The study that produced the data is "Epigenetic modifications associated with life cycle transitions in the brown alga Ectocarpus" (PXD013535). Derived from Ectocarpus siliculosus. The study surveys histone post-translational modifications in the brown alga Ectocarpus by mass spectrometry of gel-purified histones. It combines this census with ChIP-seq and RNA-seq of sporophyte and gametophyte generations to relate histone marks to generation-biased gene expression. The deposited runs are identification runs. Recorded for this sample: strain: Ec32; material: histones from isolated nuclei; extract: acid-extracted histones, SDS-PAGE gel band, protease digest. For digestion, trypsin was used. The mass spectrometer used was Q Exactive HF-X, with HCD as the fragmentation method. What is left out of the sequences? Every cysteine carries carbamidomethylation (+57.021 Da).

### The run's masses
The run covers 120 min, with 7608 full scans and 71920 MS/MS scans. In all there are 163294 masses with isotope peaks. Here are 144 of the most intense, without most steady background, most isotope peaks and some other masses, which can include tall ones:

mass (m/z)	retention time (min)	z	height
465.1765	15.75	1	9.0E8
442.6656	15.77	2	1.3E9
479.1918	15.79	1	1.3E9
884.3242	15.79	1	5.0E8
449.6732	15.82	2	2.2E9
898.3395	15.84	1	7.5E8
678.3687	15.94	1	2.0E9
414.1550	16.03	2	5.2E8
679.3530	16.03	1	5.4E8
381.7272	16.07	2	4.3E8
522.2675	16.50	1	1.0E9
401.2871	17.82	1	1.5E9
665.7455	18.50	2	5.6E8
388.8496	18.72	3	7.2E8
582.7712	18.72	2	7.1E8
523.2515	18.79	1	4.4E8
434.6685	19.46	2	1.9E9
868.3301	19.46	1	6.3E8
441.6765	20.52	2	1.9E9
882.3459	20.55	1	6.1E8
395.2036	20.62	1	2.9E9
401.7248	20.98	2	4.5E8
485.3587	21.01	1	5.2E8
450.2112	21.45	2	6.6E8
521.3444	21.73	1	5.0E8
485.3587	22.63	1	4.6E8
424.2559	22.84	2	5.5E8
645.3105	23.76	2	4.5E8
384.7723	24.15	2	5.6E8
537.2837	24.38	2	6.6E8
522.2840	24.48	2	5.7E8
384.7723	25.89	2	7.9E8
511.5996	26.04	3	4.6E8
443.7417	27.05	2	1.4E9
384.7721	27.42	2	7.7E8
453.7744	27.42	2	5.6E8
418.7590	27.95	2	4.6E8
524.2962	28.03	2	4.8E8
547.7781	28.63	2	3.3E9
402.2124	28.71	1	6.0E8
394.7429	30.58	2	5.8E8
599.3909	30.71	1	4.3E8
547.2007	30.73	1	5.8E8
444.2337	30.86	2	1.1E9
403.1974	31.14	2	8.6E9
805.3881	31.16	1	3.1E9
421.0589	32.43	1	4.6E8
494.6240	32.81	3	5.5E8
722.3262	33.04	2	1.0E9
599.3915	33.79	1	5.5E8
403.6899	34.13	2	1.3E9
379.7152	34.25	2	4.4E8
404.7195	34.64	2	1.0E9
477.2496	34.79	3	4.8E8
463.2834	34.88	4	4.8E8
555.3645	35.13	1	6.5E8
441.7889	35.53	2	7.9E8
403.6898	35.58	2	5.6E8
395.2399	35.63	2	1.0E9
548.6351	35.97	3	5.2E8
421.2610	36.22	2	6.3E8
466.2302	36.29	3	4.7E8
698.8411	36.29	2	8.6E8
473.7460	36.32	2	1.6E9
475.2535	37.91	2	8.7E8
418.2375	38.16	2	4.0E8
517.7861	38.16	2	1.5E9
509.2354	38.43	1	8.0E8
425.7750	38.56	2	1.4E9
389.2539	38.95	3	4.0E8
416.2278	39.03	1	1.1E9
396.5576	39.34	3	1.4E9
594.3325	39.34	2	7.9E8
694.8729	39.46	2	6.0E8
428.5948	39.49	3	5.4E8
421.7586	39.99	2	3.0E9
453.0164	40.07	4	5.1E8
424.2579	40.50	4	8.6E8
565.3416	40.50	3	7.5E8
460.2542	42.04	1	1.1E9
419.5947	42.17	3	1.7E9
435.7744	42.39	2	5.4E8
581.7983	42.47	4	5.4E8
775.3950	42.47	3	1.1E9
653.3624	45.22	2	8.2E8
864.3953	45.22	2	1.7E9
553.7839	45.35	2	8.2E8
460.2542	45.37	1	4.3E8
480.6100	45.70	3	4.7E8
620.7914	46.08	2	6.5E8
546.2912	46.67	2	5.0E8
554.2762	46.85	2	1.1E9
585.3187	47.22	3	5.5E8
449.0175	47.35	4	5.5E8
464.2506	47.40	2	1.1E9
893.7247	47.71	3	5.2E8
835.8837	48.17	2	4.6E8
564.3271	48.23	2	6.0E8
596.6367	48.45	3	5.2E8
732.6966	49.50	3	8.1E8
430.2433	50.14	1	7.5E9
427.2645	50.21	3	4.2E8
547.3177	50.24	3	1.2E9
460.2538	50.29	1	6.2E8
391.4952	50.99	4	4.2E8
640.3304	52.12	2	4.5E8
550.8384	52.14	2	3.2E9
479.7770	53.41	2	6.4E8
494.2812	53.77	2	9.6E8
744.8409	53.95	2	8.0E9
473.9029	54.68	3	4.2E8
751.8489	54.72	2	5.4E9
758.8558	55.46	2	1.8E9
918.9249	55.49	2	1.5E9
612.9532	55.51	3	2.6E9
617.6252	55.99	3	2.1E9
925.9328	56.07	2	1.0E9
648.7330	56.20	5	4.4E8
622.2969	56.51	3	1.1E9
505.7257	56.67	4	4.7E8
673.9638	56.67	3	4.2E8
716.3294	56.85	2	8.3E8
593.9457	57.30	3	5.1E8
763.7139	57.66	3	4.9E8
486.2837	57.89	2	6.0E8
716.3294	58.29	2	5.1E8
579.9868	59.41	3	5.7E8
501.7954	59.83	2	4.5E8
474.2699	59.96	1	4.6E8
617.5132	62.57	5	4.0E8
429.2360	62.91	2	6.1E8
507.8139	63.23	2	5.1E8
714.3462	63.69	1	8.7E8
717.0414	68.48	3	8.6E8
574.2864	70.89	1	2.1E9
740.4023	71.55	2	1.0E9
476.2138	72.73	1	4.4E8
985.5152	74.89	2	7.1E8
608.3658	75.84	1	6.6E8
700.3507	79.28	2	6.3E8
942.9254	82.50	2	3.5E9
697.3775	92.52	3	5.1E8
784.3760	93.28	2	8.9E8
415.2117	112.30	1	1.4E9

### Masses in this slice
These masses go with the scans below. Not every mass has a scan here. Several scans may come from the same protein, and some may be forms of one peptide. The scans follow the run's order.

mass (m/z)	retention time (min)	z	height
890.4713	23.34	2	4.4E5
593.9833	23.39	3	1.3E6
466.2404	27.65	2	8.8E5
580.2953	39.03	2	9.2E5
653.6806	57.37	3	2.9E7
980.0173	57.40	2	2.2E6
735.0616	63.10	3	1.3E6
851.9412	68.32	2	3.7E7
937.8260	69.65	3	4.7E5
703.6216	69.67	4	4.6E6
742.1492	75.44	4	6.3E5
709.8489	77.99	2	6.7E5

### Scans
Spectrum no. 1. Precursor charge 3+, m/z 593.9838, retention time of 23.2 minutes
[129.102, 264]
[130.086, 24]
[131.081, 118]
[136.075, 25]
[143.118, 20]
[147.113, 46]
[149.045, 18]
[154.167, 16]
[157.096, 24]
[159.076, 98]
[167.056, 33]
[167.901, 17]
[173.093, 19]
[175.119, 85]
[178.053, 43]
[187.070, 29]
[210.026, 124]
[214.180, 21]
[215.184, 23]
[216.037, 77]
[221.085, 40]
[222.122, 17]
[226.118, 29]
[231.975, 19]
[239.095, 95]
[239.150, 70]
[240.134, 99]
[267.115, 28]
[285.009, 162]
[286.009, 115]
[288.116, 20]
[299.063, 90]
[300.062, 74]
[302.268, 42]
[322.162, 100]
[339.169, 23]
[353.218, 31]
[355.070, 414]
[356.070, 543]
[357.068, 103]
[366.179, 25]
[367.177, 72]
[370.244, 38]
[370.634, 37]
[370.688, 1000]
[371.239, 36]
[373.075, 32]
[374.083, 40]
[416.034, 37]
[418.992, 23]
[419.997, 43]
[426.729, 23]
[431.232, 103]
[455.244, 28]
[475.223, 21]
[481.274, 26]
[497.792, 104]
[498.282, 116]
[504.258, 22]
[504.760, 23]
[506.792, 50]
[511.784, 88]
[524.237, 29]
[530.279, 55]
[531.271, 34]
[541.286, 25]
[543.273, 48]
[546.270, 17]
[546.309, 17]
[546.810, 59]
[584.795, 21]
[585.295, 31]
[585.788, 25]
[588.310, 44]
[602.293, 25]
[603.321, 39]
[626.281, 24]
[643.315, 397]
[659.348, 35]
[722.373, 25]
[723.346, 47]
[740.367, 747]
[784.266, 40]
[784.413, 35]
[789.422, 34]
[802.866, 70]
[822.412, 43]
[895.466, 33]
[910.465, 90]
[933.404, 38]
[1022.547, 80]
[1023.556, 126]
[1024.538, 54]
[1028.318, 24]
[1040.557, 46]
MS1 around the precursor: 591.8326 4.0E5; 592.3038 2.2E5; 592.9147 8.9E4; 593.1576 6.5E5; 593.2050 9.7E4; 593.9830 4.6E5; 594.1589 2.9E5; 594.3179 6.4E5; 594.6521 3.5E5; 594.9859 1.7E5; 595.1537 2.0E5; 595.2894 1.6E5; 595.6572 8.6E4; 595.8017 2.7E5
Marked peaks: int(EG-CO) = 159.076 | y1 = 175.119 | int(EG) = 187.070 | b2-H2O = 239.150 | b2-NH3 = 240.134 | y5^2 = 322.162 | b3-NH3 = 353.218 | b3 = 370.244 | y6^2 = 370.688 | b7-H2O^2 = 426.729 | y3 = 431.232 | b8-H2O^2 = 455.244 | b4-NH3 = 481.274 | b9-H2O^2 = 511.784 | p-NH3^3 = 588.310 | y5-NH3 = 626.281 | y5 = 643.315 | y6-NH3 = 723.346 | y6 = 740.367 | y8 = 910.465 | b9-NH3 = 1023.556
Interpretation: QKIQDKEGIPPDQQR
Confidence: very strong
Source protein: Similar to ubiquitin (Esi_0302_0019, D7FWC9)

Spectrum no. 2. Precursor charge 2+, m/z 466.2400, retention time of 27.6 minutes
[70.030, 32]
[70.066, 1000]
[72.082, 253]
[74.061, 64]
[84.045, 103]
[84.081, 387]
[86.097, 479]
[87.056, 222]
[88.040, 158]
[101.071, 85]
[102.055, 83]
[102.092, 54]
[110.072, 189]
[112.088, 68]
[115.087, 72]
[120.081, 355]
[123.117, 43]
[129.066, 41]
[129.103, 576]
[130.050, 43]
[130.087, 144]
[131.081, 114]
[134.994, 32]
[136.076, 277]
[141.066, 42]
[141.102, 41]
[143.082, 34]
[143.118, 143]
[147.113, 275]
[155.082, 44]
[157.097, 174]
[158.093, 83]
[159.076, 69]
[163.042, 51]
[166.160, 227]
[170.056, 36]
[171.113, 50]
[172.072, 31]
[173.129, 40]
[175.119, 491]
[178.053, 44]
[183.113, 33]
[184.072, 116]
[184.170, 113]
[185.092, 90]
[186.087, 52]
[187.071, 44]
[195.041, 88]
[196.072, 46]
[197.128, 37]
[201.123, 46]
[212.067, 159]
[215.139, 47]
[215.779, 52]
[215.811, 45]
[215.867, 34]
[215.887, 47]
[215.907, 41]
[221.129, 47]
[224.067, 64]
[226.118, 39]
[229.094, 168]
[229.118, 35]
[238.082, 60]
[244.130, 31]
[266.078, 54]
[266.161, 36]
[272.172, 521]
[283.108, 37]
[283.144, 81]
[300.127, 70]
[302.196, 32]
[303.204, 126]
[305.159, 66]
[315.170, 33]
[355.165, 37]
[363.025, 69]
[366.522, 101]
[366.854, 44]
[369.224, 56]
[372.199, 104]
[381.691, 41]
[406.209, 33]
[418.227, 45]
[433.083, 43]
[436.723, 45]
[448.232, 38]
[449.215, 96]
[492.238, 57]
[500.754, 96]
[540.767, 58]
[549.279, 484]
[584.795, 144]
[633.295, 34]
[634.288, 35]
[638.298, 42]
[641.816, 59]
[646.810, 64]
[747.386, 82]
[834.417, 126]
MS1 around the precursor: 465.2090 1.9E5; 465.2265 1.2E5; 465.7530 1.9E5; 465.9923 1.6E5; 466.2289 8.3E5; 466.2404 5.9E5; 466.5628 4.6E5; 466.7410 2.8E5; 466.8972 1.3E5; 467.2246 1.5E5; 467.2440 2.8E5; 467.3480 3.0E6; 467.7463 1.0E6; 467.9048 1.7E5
Marked peaks: P immonium = 70.066 | V immonium = 72.082 | T immonium = 74.061 | K-NH3 immonium = 84.081 | L/I immonium = 86.097 | D immonium = 88.040 | y1-H2O = 129.103 | y1-NH3 = 130.087 | y1 = 147.113 | a2 = 157.097 | b2 = 185.092 | y5^2 = 266.161 | y3 = 303.204 | y4 = 418.227 | y7 = 747.386 | y8 = 834.417
Interpretation: PSDTIDGVK
Confidence: moderate
Source protein: Similar to ubiquitin (Esi_0302_0019, D7FWC9), if the peptide is right

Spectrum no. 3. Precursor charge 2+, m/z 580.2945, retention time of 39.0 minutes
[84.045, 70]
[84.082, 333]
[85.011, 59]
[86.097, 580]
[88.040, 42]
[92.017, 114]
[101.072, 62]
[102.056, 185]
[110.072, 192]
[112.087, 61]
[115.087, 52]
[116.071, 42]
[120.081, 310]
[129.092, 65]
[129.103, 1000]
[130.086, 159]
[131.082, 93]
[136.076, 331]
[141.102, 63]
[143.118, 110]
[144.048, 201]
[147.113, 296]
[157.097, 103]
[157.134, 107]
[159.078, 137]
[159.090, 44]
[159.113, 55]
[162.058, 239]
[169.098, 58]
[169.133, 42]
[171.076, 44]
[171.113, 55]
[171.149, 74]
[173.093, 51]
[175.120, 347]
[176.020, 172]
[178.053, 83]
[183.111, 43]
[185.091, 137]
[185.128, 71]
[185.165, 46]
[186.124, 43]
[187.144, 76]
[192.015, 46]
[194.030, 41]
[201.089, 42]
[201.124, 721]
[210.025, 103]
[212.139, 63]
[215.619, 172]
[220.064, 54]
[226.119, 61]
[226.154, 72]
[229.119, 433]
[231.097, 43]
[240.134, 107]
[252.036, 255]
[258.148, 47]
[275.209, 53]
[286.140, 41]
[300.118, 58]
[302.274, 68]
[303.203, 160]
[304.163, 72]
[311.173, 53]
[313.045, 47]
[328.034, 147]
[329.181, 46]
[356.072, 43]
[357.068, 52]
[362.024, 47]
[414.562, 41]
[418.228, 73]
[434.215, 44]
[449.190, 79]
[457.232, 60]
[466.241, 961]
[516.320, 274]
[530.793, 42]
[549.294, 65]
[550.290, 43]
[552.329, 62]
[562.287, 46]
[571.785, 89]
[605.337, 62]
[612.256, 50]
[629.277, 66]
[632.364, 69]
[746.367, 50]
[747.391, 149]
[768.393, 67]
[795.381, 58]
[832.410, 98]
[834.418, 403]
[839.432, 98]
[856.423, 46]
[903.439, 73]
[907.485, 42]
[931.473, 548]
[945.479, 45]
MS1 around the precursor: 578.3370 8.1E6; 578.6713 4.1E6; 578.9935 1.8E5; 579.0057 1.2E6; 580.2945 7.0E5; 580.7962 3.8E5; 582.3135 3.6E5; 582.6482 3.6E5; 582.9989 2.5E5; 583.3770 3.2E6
Marked peaks: E-H2O immonium = 84.045 | K-NH3 immonium = 84.082 | L/I immonium = 86.097 | D immonium = 88.040 | E immonium = 102.056 | y1-H2O = 129.103 | y1-NH3 = 130.086 | y1 = 147.113 | a2 = 201.124 | b2 = 229.119 | int(IDG) = 286.140 | int(PSD) = 300.118 | y3 = 303.203 | y4 = 418.228 | y9-H2O^2 = 457.232 | y9^2 = 466.241 | p-NH3^2 = 571.785 | b6 = 629.277 | y6 = 632.364 | y7 = 747.391 | y8 = 834.418 | y9 = 931.473
Interpretation: VEPSDTIDGVK
Confidence: very strong
Source protein: Similar to ubiquitin (Esi_0302_0019, D7FWC9)

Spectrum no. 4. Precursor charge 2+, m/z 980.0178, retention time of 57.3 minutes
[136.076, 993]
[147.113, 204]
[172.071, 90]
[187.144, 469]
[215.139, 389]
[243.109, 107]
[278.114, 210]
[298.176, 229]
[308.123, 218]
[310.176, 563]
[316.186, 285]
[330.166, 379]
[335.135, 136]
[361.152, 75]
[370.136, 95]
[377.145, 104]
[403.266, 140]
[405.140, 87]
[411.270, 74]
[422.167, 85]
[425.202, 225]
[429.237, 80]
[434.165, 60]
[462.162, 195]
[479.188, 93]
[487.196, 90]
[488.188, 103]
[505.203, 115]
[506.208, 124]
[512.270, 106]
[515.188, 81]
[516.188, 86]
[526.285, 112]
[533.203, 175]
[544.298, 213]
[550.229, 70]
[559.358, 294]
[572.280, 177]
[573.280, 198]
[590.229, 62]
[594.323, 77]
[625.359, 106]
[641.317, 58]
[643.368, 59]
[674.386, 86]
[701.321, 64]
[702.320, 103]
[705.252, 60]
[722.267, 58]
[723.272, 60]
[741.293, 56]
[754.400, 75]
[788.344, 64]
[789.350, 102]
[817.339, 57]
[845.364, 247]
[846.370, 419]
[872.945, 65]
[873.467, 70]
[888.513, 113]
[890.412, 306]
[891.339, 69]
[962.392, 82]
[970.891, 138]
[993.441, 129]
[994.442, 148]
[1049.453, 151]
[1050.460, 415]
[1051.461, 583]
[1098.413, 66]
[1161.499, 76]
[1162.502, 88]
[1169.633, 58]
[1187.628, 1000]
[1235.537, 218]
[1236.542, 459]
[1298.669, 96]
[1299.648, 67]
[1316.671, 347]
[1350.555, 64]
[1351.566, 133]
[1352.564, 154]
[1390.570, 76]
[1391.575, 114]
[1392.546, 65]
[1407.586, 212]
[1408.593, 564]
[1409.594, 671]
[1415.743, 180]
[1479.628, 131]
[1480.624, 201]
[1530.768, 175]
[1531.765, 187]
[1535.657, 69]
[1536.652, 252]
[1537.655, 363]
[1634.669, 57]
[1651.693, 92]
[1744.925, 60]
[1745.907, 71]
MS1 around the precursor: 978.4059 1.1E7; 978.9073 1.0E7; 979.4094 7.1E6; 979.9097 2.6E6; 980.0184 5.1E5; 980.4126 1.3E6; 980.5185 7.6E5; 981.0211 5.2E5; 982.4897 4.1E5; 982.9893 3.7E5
Marked peaks: y1 = 147.113 | a2 = 187.144 | b2 = 215.139 | b3-H2O = 298.176 | b3 = 316.186 | int(TLD) = 330.166 | y3 = 403.266 | int(TLDV) = 429.237 | b5-H2O = 526.285 | b5 = 544.298 | y5 = 559.358 | y11^2 = 594.323 | b6-H2O = 625.359 | b6 = 643.368 | y6 = 674.386 | b7-H2O = 754.400 | y16^2 = 872.945 | y8 = 888.513 | y11-H2O = 1169.633 | y11 = 1187.628 | y12-H2O = 1298.669 | y12-NH3 = 1299.648 | y12 = 1316.671 | y13 = 1415.743 | y14 = 1530.768 | y14 iso1 = 1531.765
Interpretation: TITLDVEPSDTIDGVKQK
Confidence: very strong
Source protein: Similar to ubiquitin (Esi_0302_0019, D7FWC9)

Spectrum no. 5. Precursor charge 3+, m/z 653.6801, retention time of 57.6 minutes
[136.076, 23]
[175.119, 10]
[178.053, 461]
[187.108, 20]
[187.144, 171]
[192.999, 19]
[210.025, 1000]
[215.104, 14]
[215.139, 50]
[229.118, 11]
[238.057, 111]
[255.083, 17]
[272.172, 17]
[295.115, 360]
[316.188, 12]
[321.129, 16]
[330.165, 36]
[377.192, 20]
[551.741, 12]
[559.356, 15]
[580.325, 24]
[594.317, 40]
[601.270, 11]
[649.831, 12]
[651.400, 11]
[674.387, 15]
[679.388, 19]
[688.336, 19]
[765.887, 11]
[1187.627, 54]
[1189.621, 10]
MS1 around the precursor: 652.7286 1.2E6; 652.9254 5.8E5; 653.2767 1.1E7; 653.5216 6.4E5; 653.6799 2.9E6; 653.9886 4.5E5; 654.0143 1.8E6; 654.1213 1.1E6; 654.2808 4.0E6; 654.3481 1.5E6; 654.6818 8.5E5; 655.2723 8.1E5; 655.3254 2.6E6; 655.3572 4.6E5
Same neutral mass as scan 4, at another charge and at about the same time. Shared peaks include that scan's b2, b3, y5, y6, y11 and y11^2.
Marked peaks: a2 = 187.144 | b2 = 215.139 | b3 = 316.188 | y5 = 559.356 | y11^2 = 594.317 | y12-H2O^2 = 649.831 | y6 = 674.387 | y14^2 = 765.887 | y11 = 1187.627
Interpretation: TITLDVEPSDTIDGVKQK
Confidence: strong
Source protein: Similar to ubiquitin (Esi_0302_0019, D7FWC9)

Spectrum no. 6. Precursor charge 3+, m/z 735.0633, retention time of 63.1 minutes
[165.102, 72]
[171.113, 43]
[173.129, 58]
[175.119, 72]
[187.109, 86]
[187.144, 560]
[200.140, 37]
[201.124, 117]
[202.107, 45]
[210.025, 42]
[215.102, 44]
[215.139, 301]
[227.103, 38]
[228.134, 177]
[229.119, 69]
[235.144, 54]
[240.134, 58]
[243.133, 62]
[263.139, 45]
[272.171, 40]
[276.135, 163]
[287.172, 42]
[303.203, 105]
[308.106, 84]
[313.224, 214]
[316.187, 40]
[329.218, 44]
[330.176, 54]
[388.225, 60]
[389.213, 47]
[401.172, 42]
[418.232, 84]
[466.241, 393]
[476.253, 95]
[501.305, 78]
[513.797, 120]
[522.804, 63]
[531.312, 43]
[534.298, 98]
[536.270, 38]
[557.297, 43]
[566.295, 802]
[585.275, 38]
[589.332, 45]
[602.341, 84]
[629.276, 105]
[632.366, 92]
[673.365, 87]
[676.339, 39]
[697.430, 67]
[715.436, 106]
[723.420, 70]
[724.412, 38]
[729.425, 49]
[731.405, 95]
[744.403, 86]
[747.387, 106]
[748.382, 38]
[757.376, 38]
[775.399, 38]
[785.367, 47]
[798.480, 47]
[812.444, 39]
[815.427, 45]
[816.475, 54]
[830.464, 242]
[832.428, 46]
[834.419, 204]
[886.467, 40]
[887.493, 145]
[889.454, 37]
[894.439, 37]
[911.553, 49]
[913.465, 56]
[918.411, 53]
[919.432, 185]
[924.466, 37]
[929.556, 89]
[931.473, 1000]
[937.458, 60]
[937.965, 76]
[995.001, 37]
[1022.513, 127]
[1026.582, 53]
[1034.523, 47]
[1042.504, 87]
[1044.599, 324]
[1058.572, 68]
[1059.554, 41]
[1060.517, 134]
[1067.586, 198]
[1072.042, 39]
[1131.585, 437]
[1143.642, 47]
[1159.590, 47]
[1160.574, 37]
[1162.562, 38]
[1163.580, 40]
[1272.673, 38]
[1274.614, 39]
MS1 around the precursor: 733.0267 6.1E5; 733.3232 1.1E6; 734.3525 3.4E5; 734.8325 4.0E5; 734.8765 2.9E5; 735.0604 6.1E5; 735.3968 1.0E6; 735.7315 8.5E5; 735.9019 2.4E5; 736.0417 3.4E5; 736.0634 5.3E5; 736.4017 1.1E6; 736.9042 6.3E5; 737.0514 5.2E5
Against scan 3, the neutral mass is about 1043.59 Da heavier. The peaks in common include scan 3's y3, y4, y6, y7, y8, y9 and y9^2.
Marked peaks: int(DV-CO) = 187.109 | a2 = 187.144 | int(LD-CO) = 201.124 | int(DV) = 215.102 | b2 = 215.139 | int(EP) = 227.103 | int(LD) = 229.119 | int(TGK) = 287.172 | y3 = 303.203 | b3 = 316.187 | y4 = 418.232 | y9^2 = 466.241 | b5 = 501.305 | b10-H2O^2 = 513.797 | b10^2 = 522.804 | y5 = 531.312 | b6 = 602.341 | int(PSDTID) = 629.276 | y6 = 632.366 | b7-H2O = 697.430 | b7 = 715.436 | y7 = 747.387 | b8-H2O = 798.480 | b8 = 816.475 | y8 = 834.419 | b9-H2O = 911.553 | y9-H2O = 913.465 | b9 = 929.556 | y9 = 931.473 | b10-H2O = 1026.582 | y10-H2O = 1042.504 | b10 = 1044.599 | y10 = 1060.517 | b11 = 1143.642 | y11 = 1159.590 | y12 = 1274.614
Interpretation: TLTGKTITLDVEPSDTIDGVK
Confidence: very strong
Source protein: Similar to ubiquitin (Esi_0302_0019, D7FWC9)

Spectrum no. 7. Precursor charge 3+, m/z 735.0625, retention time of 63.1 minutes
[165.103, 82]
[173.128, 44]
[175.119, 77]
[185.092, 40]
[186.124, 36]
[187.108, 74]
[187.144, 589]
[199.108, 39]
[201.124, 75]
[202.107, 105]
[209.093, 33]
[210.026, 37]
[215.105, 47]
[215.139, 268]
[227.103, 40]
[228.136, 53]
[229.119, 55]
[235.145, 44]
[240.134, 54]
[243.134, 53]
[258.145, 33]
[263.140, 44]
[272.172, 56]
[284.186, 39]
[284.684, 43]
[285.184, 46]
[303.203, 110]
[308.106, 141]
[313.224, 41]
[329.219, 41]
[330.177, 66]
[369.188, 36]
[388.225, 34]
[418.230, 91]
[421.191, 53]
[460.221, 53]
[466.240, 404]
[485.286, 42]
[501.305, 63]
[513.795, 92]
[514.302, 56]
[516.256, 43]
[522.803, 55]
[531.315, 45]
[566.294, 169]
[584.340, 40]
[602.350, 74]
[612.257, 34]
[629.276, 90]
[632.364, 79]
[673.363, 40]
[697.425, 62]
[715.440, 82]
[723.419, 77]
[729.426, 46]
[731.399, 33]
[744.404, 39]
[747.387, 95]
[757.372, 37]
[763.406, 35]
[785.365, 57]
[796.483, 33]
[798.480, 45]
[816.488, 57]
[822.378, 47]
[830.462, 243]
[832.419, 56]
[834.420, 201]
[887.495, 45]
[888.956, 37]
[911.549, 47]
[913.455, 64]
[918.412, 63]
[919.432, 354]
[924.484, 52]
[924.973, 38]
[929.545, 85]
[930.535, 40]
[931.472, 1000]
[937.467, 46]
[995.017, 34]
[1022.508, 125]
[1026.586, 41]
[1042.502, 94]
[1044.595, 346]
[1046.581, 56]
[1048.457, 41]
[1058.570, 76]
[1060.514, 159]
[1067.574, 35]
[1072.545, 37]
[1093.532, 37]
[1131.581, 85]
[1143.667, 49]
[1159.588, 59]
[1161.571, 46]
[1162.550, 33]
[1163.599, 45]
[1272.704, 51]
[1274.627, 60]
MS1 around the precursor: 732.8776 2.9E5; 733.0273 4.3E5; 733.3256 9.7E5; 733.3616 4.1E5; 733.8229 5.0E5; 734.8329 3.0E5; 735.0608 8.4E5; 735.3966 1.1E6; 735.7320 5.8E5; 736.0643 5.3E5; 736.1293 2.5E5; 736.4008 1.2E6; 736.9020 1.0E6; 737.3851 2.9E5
The same precursor as scan 6 and at about the same time. The peaks in common include scan 6's y6, y7, y8, y9, y9^2, y10, y11 and y12.
Marked peaks: int(PS) = 185.092 | int(GK) = 186.124 | int(DV-CO) = 187.108 | a2 = 187.144 | int(EP-CO) = 199.108 | int(LD-CO) = 201.124 | int(EP-H2O) = 209.093 | int(DV) = 215.105 | b2 = 215.139 | int(EP) = 227.103 | int(LD) = 229.119 | y3 = 303.203 | y4 = 418.230 | y9^2 = 466.240 | b5 = 501.305 | b10-H2O^2 = 513.795 | b10^2 = 522.803 | y5 = 531.315 | b6-H2O = 584.340 | b6 = 602.350 | int(PSDTID) = 629.276 | y6 = 632.364 | b7-H2O = 697.425 | b7 = 715.440 | y7 = 747.387 | b8-H2O = 798.480 | b8 = 816.488 | y8 = 834.420 | b9-H2O = 911.549 | y9-H2O = 913.455 | y9 = 931.472 | y19^2 = 995.017 | b10-H2O = 1026.586 | y10-H2O = 1042.502 | b10 = 1044.595 | y10 = 1060.514 | b11 = 1143.667 | y11 = 1159.588 | b12 = 1272.704 | y12 = 1274.627
Interpretation: TLTGKTITLDVEPSDTIDGVK
Confidence: very strong
Source protein: Similar to ubiquitin (Esi_0302_0019, D7FWC9)

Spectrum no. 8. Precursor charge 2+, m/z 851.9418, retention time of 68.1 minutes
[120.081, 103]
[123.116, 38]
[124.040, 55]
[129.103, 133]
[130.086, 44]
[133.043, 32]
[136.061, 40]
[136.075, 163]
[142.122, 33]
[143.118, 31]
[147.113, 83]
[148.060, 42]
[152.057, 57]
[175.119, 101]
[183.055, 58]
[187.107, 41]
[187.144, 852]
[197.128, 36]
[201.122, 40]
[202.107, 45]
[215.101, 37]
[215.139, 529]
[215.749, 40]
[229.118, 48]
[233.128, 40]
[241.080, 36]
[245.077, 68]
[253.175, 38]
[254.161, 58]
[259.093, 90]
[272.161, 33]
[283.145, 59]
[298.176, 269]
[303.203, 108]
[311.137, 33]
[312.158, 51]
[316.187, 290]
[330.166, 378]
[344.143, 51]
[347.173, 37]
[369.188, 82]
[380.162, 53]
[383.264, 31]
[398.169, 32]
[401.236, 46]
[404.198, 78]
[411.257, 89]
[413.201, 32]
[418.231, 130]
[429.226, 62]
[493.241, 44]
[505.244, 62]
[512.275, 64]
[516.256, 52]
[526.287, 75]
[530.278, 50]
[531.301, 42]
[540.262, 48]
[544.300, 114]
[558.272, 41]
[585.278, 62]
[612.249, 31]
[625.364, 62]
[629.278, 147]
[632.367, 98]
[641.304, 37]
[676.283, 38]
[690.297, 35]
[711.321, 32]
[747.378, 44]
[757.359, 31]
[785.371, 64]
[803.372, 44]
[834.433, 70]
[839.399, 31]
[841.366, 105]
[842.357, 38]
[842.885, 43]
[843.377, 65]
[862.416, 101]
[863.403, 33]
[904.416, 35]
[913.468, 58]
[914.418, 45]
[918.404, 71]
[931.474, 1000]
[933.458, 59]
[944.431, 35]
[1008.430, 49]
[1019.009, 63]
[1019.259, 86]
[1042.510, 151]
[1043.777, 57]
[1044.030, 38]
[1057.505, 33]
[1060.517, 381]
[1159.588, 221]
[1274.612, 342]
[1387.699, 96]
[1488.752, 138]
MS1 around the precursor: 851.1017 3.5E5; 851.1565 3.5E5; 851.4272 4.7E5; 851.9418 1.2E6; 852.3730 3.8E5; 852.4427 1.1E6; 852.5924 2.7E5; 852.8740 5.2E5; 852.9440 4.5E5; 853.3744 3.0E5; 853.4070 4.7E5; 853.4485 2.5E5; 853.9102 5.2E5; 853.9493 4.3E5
Relative to scan 5, this peptide measures about 256.15 Da lighter. Shared peaks include scan 5's b2 and b3. Moved by the same mass: that scan's y5 to 303.203 (y3 here), y6 to 418.231 (y4 here), y11 to 931.474 (y9 here).
Marked peaks: y1-H2O = 129.103 | y1-NH3 = 130.086 | y1 = 147.113 | int(DV-CO) = 187.107 | a2 = 187.144 | b2-H2O = 197.128 | int(LD-CO) = 201.122 | int(DV) = 215.101 | b2 = 215.139 | int(LD) = 229.118 | b3-H2O = 298.176 | y3 = 303.203 | int(TLD-H2O) = 312.158 | b3 = 316.187 | int(TLD) = 330.166 | int(DVE) = 344.143 | b4-H2O = 411.257 | y4 = 418.231 | b5-H2O = 526.287 | b5 = 544.300 | b6-H2O = 625.364 | int(PSDTID) = 629.278 | y6 = 632.367 | y9-H2O = 913.468 | y9 = 931.474 | y10-H2O = 1042.510 | y10 = 1060.517 | y11 = 1159.588 | y12 = 1274.612 | y13 = 1387.699 | y14 = 1488.752
Interpretation: TITLDVEPSDTIDGVK
Confidence: very strong
Source protein: Similar to ubiquitin (Esi_0302_0019, D7FWC9)

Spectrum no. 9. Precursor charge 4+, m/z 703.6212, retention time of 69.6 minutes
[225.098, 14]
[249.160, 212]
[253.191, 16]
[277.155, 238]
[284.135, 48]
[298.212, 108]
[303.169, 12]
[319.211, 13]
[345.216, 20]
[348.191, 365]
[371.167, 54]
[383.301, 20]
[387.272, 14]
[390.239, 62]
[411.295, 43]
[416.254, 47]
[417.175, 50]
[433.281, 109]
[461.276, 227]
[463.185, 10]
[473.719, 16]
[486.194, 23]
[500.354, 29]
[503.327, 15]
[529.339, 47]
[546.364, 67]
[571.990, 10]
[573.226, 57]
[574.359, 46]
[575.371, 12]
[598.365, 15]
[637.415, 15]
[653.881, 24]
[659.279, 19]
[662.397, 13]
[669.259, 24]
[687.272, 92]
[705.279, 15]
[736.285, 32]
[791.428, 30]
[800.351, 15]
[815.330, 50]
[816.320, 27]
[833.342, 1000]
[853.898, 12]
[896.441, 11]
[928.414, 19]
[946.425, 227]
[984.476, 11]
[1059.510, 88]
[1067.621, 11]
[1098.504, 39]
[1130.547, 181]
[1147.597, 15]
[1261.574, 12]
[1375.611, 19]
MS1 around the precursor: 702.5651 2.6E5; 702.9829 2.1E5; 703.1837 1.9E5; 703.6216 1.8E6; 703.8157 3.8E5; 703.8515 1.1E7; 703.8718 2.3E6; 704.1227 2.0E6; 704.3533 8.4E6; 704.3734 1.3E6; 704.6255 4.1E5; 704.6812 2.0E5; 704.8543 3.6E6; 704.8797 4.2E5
Marked peaks: y5^2 = 319.211 | y3 = 387.272 | y8-NH3^2 = 461.276 | y4 = 500.354 | y14^3 = 571.990 | y10^2 = 598.365 | y5 = 637.415 | y11-NH3^2 = 653.881 | y11^2 = 662.397 | b8 = 896.441 | y9 = 1067.621 | b10 = 1098.504 | b11 = 1261.574 | b12 = 1375.611
Interpretation: (pyro)-QLEDGRTLSDYNIQKESTLHLVLR
Confidence: strong
Source protein: Similar to ubiquitin (Esi_0302_0019, D7FWC9)

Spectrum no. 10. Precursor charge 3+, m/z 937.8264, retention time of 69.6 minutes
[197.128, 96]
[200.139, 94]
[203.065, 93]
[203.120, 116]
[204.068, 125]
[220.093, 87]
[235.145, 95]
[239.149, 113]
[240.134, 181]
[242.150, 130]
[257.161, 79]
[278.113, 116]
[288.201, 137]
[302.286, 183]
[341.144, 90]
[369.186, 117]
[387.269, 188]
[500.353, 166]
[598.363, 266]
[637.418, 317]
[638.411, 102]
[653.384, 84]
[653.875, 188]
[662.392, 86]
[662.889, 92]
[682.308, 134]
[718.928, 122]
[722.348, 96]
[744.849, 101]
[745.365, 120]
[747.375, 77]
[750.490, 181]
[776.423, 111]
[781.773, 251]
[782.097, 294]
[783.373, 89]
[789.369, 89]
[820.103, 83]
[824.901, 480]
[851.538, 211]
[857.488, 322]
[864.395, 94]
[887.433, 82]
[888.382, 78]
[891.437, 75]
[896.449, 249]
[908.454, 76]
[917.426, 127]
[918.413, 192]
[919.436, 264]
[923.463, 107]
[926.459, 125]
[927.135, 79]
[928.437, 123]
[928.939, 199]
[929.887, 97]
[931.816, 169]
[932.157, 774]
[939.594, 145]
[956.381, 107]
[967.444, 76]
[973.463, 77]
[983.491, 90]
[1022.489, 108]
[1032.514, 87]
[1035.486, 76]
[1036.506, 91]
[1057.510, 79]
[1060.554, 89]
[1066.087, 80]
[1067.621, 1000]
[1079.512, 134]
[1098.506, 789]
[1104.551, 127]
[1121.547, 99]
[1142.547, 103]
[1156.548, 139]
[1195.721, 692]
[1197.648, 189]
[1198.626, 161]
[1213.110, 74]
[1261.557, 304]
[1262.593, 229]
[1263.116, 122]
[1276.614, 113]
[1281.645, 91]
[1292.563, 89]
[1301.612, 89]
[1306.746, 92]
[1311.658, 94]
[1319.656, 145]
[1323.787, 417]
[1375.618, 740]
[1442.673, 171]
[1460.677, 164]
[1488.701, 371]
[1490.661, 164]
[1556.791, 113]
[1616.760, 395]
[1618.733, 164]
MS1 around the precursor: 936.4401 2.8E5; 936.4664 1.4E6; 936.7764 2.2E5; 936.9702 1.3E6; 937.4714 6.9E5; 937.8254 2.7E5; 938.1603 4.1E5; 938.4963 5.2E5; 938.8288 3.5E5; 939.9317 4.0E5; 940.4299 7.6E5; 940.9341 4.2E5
The same neutral mass as scan 9, at another charge and at about the same time. Recurring here: that scan's b11, b12, y3, y4, y5, y9, y10^2 and y11^2.
Marked peaks: a2 = 197.128 | int(SD) = 203.065 | int(IQ) = 242.150 | int(QK) = 257.161 | int(YN) = 278.113 | y2 = 288.201 | y3 = 387.269 | y4 = 500.353 | y10^2 = 598.363 | y5 = 637.418 | y11-H2O^2 = 653.384 | y11-NH3^2 = 653.875 | y11^2 = 662.392 | y11^2 iso1 = 662.889 | b6 = 682.308 | y12^2 = 718.928 | b13^2 = 744.849 | y6 = 750.490 | b7 = 783.373 | y21^3 = 820.103 | y7 = 851.538 | y14^2 = 857.488 | b8 = 896.449 | b16-H2O^2 = 928.437 | b16-NH3^2 = 928.939 | p-H2O^3 = 931.816 | p-NH3^3 = 932.157 | b9 = 983.491 | b18-H2O^2 = 1022.489 | y9 = 1067.621 | b19-NH3^2 = 1079.512 | b10 = 1098.506 | b20^2 = 1156.548 | y10 = 1195.721 | b21^2 = 1213.110 | b11 = 1261.557 | y11-NH3 = 1306.746 | y11 = 1323.787 | b12 = 1375.618 | b13 = 1488.701 | b14 = 1616.760
Interpretation: (pyro)-QLEDGRTLSDYNIQKESTLHLVLR
Confidence: very strong
Source protein: Similar to ubiquitin (Esi_0302_0019, D7FWC9)

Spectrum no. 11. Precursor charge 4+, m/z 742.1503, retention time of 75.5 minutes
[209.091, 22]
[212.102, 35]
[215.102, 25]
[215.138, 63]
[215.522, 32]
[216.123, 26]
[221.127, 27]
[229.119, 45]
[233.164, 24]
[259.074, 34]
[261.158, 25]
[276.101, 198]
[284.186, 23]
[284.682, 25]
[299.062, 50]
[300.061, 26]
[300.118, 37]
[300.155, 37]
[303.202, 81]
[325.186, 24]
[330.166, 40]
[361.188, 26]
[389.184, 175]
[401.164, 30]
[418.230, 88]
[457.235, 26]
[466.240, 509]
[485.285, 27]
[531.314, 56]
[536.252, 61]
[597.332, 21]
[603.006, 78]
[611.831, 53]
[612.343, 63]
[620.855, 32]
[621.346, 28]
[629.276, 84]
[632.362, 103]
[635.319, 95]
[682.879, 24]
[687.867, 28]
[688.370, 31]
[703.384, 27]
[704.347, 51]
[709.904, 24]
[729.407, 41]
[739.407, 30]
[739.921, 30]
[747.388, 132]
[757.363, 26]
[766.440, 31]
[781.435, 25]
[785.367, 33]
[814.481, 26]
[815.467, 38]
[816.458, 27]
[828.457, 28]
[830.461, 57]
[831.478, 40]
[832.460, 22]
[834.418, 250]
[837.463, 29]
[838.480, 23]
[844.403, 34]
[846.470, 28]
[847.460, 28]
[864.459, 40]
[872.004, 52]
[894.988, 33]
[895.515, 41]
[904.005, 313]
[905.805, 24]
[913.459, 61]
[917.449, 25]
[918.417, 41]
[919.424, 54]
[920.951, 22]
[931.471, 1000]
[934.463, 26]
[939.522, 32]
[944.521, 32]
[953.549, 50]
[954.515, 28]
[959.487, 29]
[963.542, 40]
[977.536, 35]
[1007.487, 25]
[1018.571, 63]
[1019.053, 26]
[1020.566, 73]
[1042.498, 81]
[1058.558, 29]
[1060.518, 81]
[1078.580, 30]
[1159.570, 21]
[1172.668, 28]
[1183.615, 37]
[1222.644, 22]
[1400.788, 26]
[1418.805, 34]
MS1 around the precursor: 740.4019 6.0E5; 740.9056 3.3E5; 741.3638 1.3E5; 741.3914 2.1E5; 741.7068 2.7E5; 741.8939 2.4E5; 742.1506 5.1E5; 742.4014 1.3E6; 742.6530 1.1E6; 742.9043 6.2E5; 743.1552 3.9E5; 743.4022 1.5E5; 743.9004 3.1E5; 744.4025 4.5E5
Relative to scan 6, the neutral mass is about 762.40 Da heavier. The peaks in common include scan 6's y5, y6, y7, y8, y9, y9^2, y10 and y11. Shifted by that mass, divided by the ion's charge: that scan's b2 to 977.536 (b8 here), b10^2 to 904.005 (b16^2 here).
Marked peaks: b2-CH4SO = 212.102 | int(DV) = 215.102 | int(TL) = 215.138 | int(LD) = 229.119 | int(IF-CO) = 233.164 | b2-NH3 = 259.074 | int(IF) = 261.158 | b2 = 276.101 | int(PSD) = 300.118 | y3 = 303.202 | b3-CH4SO = 325.186 | int(TLD) = 330.166 | a3 = 361.188 | b3 = 389.184 | int(PSDT) = 401.164 | y4 = 418.230 | y9-H2O^2 = 457.235 | y9^2 = 466.240 | y5 = 531.314 | b4 = 536.252 | b16^3 = 603.006 | int(PSDTID) = 629.276 | y6 = 632.362 | b5 = 635.319 | b12^2 = 682.879 | y7 = 747.388 | b14-NH3^2 = 781.435 | y8 = 834.418 | b7 = 864.459 | b16-H2O^2 = 894.988 | b16^2 = 904.005 | y9-H2O = 913.459 | y9 = 931.471 | b17-H2O^2 = 944.521 | b17^2 = 953.549 | b8 = 977.536 | y10-H2O = 1042.498 | y10 = 1060.518 | y11 = 1159.570
Interpretation: M(ox)QIFVKTLTGKTITLDVEPSDTIDGVK
Confidence: very strong
Source protein: Similar to ubiquitin (Esi_0302_0019, D7FWC9)

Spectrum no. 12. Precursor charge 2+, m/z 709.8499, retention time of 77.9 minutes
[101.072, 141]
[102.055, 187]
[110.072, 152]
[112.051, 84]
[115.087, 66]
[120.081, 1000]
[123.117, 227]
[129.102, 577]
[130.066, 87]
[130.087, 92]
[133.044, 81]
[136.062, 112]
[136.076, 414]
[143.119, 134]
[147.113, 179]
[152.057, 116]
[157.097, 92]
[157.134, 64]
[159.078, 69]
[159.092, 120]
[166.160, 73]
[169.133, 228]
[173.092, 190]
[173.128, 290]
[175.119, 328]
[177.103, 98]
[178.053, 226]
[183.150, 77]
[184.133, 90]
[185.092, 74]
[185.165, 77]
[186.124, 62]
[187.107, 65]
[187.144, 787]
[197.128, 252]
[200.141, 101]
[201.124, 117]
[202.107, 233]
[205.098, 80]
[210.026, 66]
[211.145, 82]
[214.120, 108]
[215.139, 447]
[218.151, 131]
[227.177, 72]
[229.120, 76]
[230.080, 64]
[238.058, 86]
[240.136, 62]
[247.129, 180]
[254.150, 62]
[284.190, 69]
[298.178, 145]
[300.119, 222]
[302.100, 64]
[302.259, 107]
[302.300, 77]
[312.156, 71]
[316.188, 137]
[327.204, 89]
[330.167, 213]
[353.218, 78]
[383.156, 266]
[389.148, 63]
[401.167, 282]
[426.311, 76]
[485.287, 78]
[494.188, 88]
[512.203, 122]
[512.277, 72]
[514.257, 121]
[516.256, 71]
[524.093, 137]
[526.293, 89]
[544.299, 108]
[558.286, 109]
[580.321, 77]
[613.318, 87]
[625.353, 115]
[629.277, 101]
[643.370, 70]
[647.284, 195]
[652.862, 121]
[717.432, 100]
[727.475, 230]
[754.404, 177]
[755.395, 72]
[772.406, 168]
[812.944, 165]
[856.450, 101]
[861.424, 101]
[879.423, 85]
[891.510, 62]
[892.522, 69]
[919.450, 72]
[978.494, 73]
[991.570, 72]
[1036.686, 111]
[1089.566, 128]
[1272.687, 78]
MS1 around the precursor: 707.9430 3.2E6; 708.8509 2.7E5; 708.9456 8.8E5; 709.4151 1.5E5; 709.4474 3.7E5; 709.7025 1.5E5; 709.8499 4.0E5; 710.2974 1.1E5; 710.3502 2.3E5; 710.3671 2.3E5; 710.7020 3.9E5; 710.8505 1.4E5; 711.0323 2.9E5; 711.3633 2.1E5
Compared with scan 8, this peptide measures about 284.18 Da lighter. The peaks in common include scan 8's b2, b3 and b5. Moved by the same mass: that scan's y9 to 647.284 (y6 here).
Marked peaks: E immonium = 102.055 | a2 = 187.144 | b2-H2O = 197.128 | b2 = 215.139 | y2-H2O = 229.120 | y2 = 247.129 | b3-H2O = 298.178 | int(PSD) = 300.119 | b3 = 316.188 | y3-H2O = 330.167 | int(PSDT) = 401.167 | b5-H2O = 526.293 | b5 = 544.299 | b6-H2O = 625.353 | y6-H2O = 629.277 | b6 = 643.370 | y6 = 647.284 | b7-H2O = 754.404 | b7 = 772.406
Interpretation: TITLDVEPSDTID
Confidence: very strong
Source protein: Similar to ubiquitin (Esi_0302_0019, D7FWC9)

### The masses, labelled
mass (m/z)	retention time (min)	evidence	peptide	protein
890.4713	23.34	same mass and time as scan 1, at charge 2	QKIQDKEGIPPDQQR	Similar to ubiquitin (D7FWC9)
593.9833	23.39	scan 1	QKIQDKEGIPPDQQR	Similar to ubiquitin (D7FWC9)
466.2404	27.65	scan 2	PSDTIDGVK (uncertain)	Similar to ubiquitin (D7FWC9), if the peptide is right
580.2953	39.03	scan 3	VEPSDTIDGVK	Similar to ubiquitin (D7FWC9)
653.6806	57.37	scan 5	TITLDVEPSDTIDGVKQK	Similar to ubiquitin (D7FWC9)
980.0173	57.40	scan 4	TITLDVEPSDTIDGVKQK	Similar to ubiquitin (D7FWC9)
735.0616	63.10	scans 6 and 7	TLTGKTITLDVEPSDTIDGVK	Similar to ubiquitin (D7FWC9)
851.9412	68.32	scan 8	TITLDVEPSDTIDGVK	Similar to ubiquitin (D7FWC9)
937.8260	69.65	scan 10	(pyro)-QLEDGRTLSDYNIQKESTLHLVLR	Similar to ubiquitin (D7FWC9)
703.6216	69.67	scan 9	(pyro)-QLEDGRTLSDYNIQKESTLHLVLR	Similar to ubiquitin (D7FWC9)
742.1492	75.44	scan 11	M(ox)QIFVKTLTGKTITLDVEPSDTIDGVK	Similar to ubiquitin (D7FWC9)
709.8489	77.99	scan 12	TITLDVEPSDTID	Similar to ubiquitin (D7FWC9)

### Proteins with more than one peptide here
- Scans 1, 3, 4, 5, 6, 7, 8, 9, 10, 11 and 12: 8 peptides of Similar to ubiquitin (Esi_0302_0019, D7FWC9). These scans cover residues 1-42 and 49-72 of its 609 residues. Scan 2 may belong here too.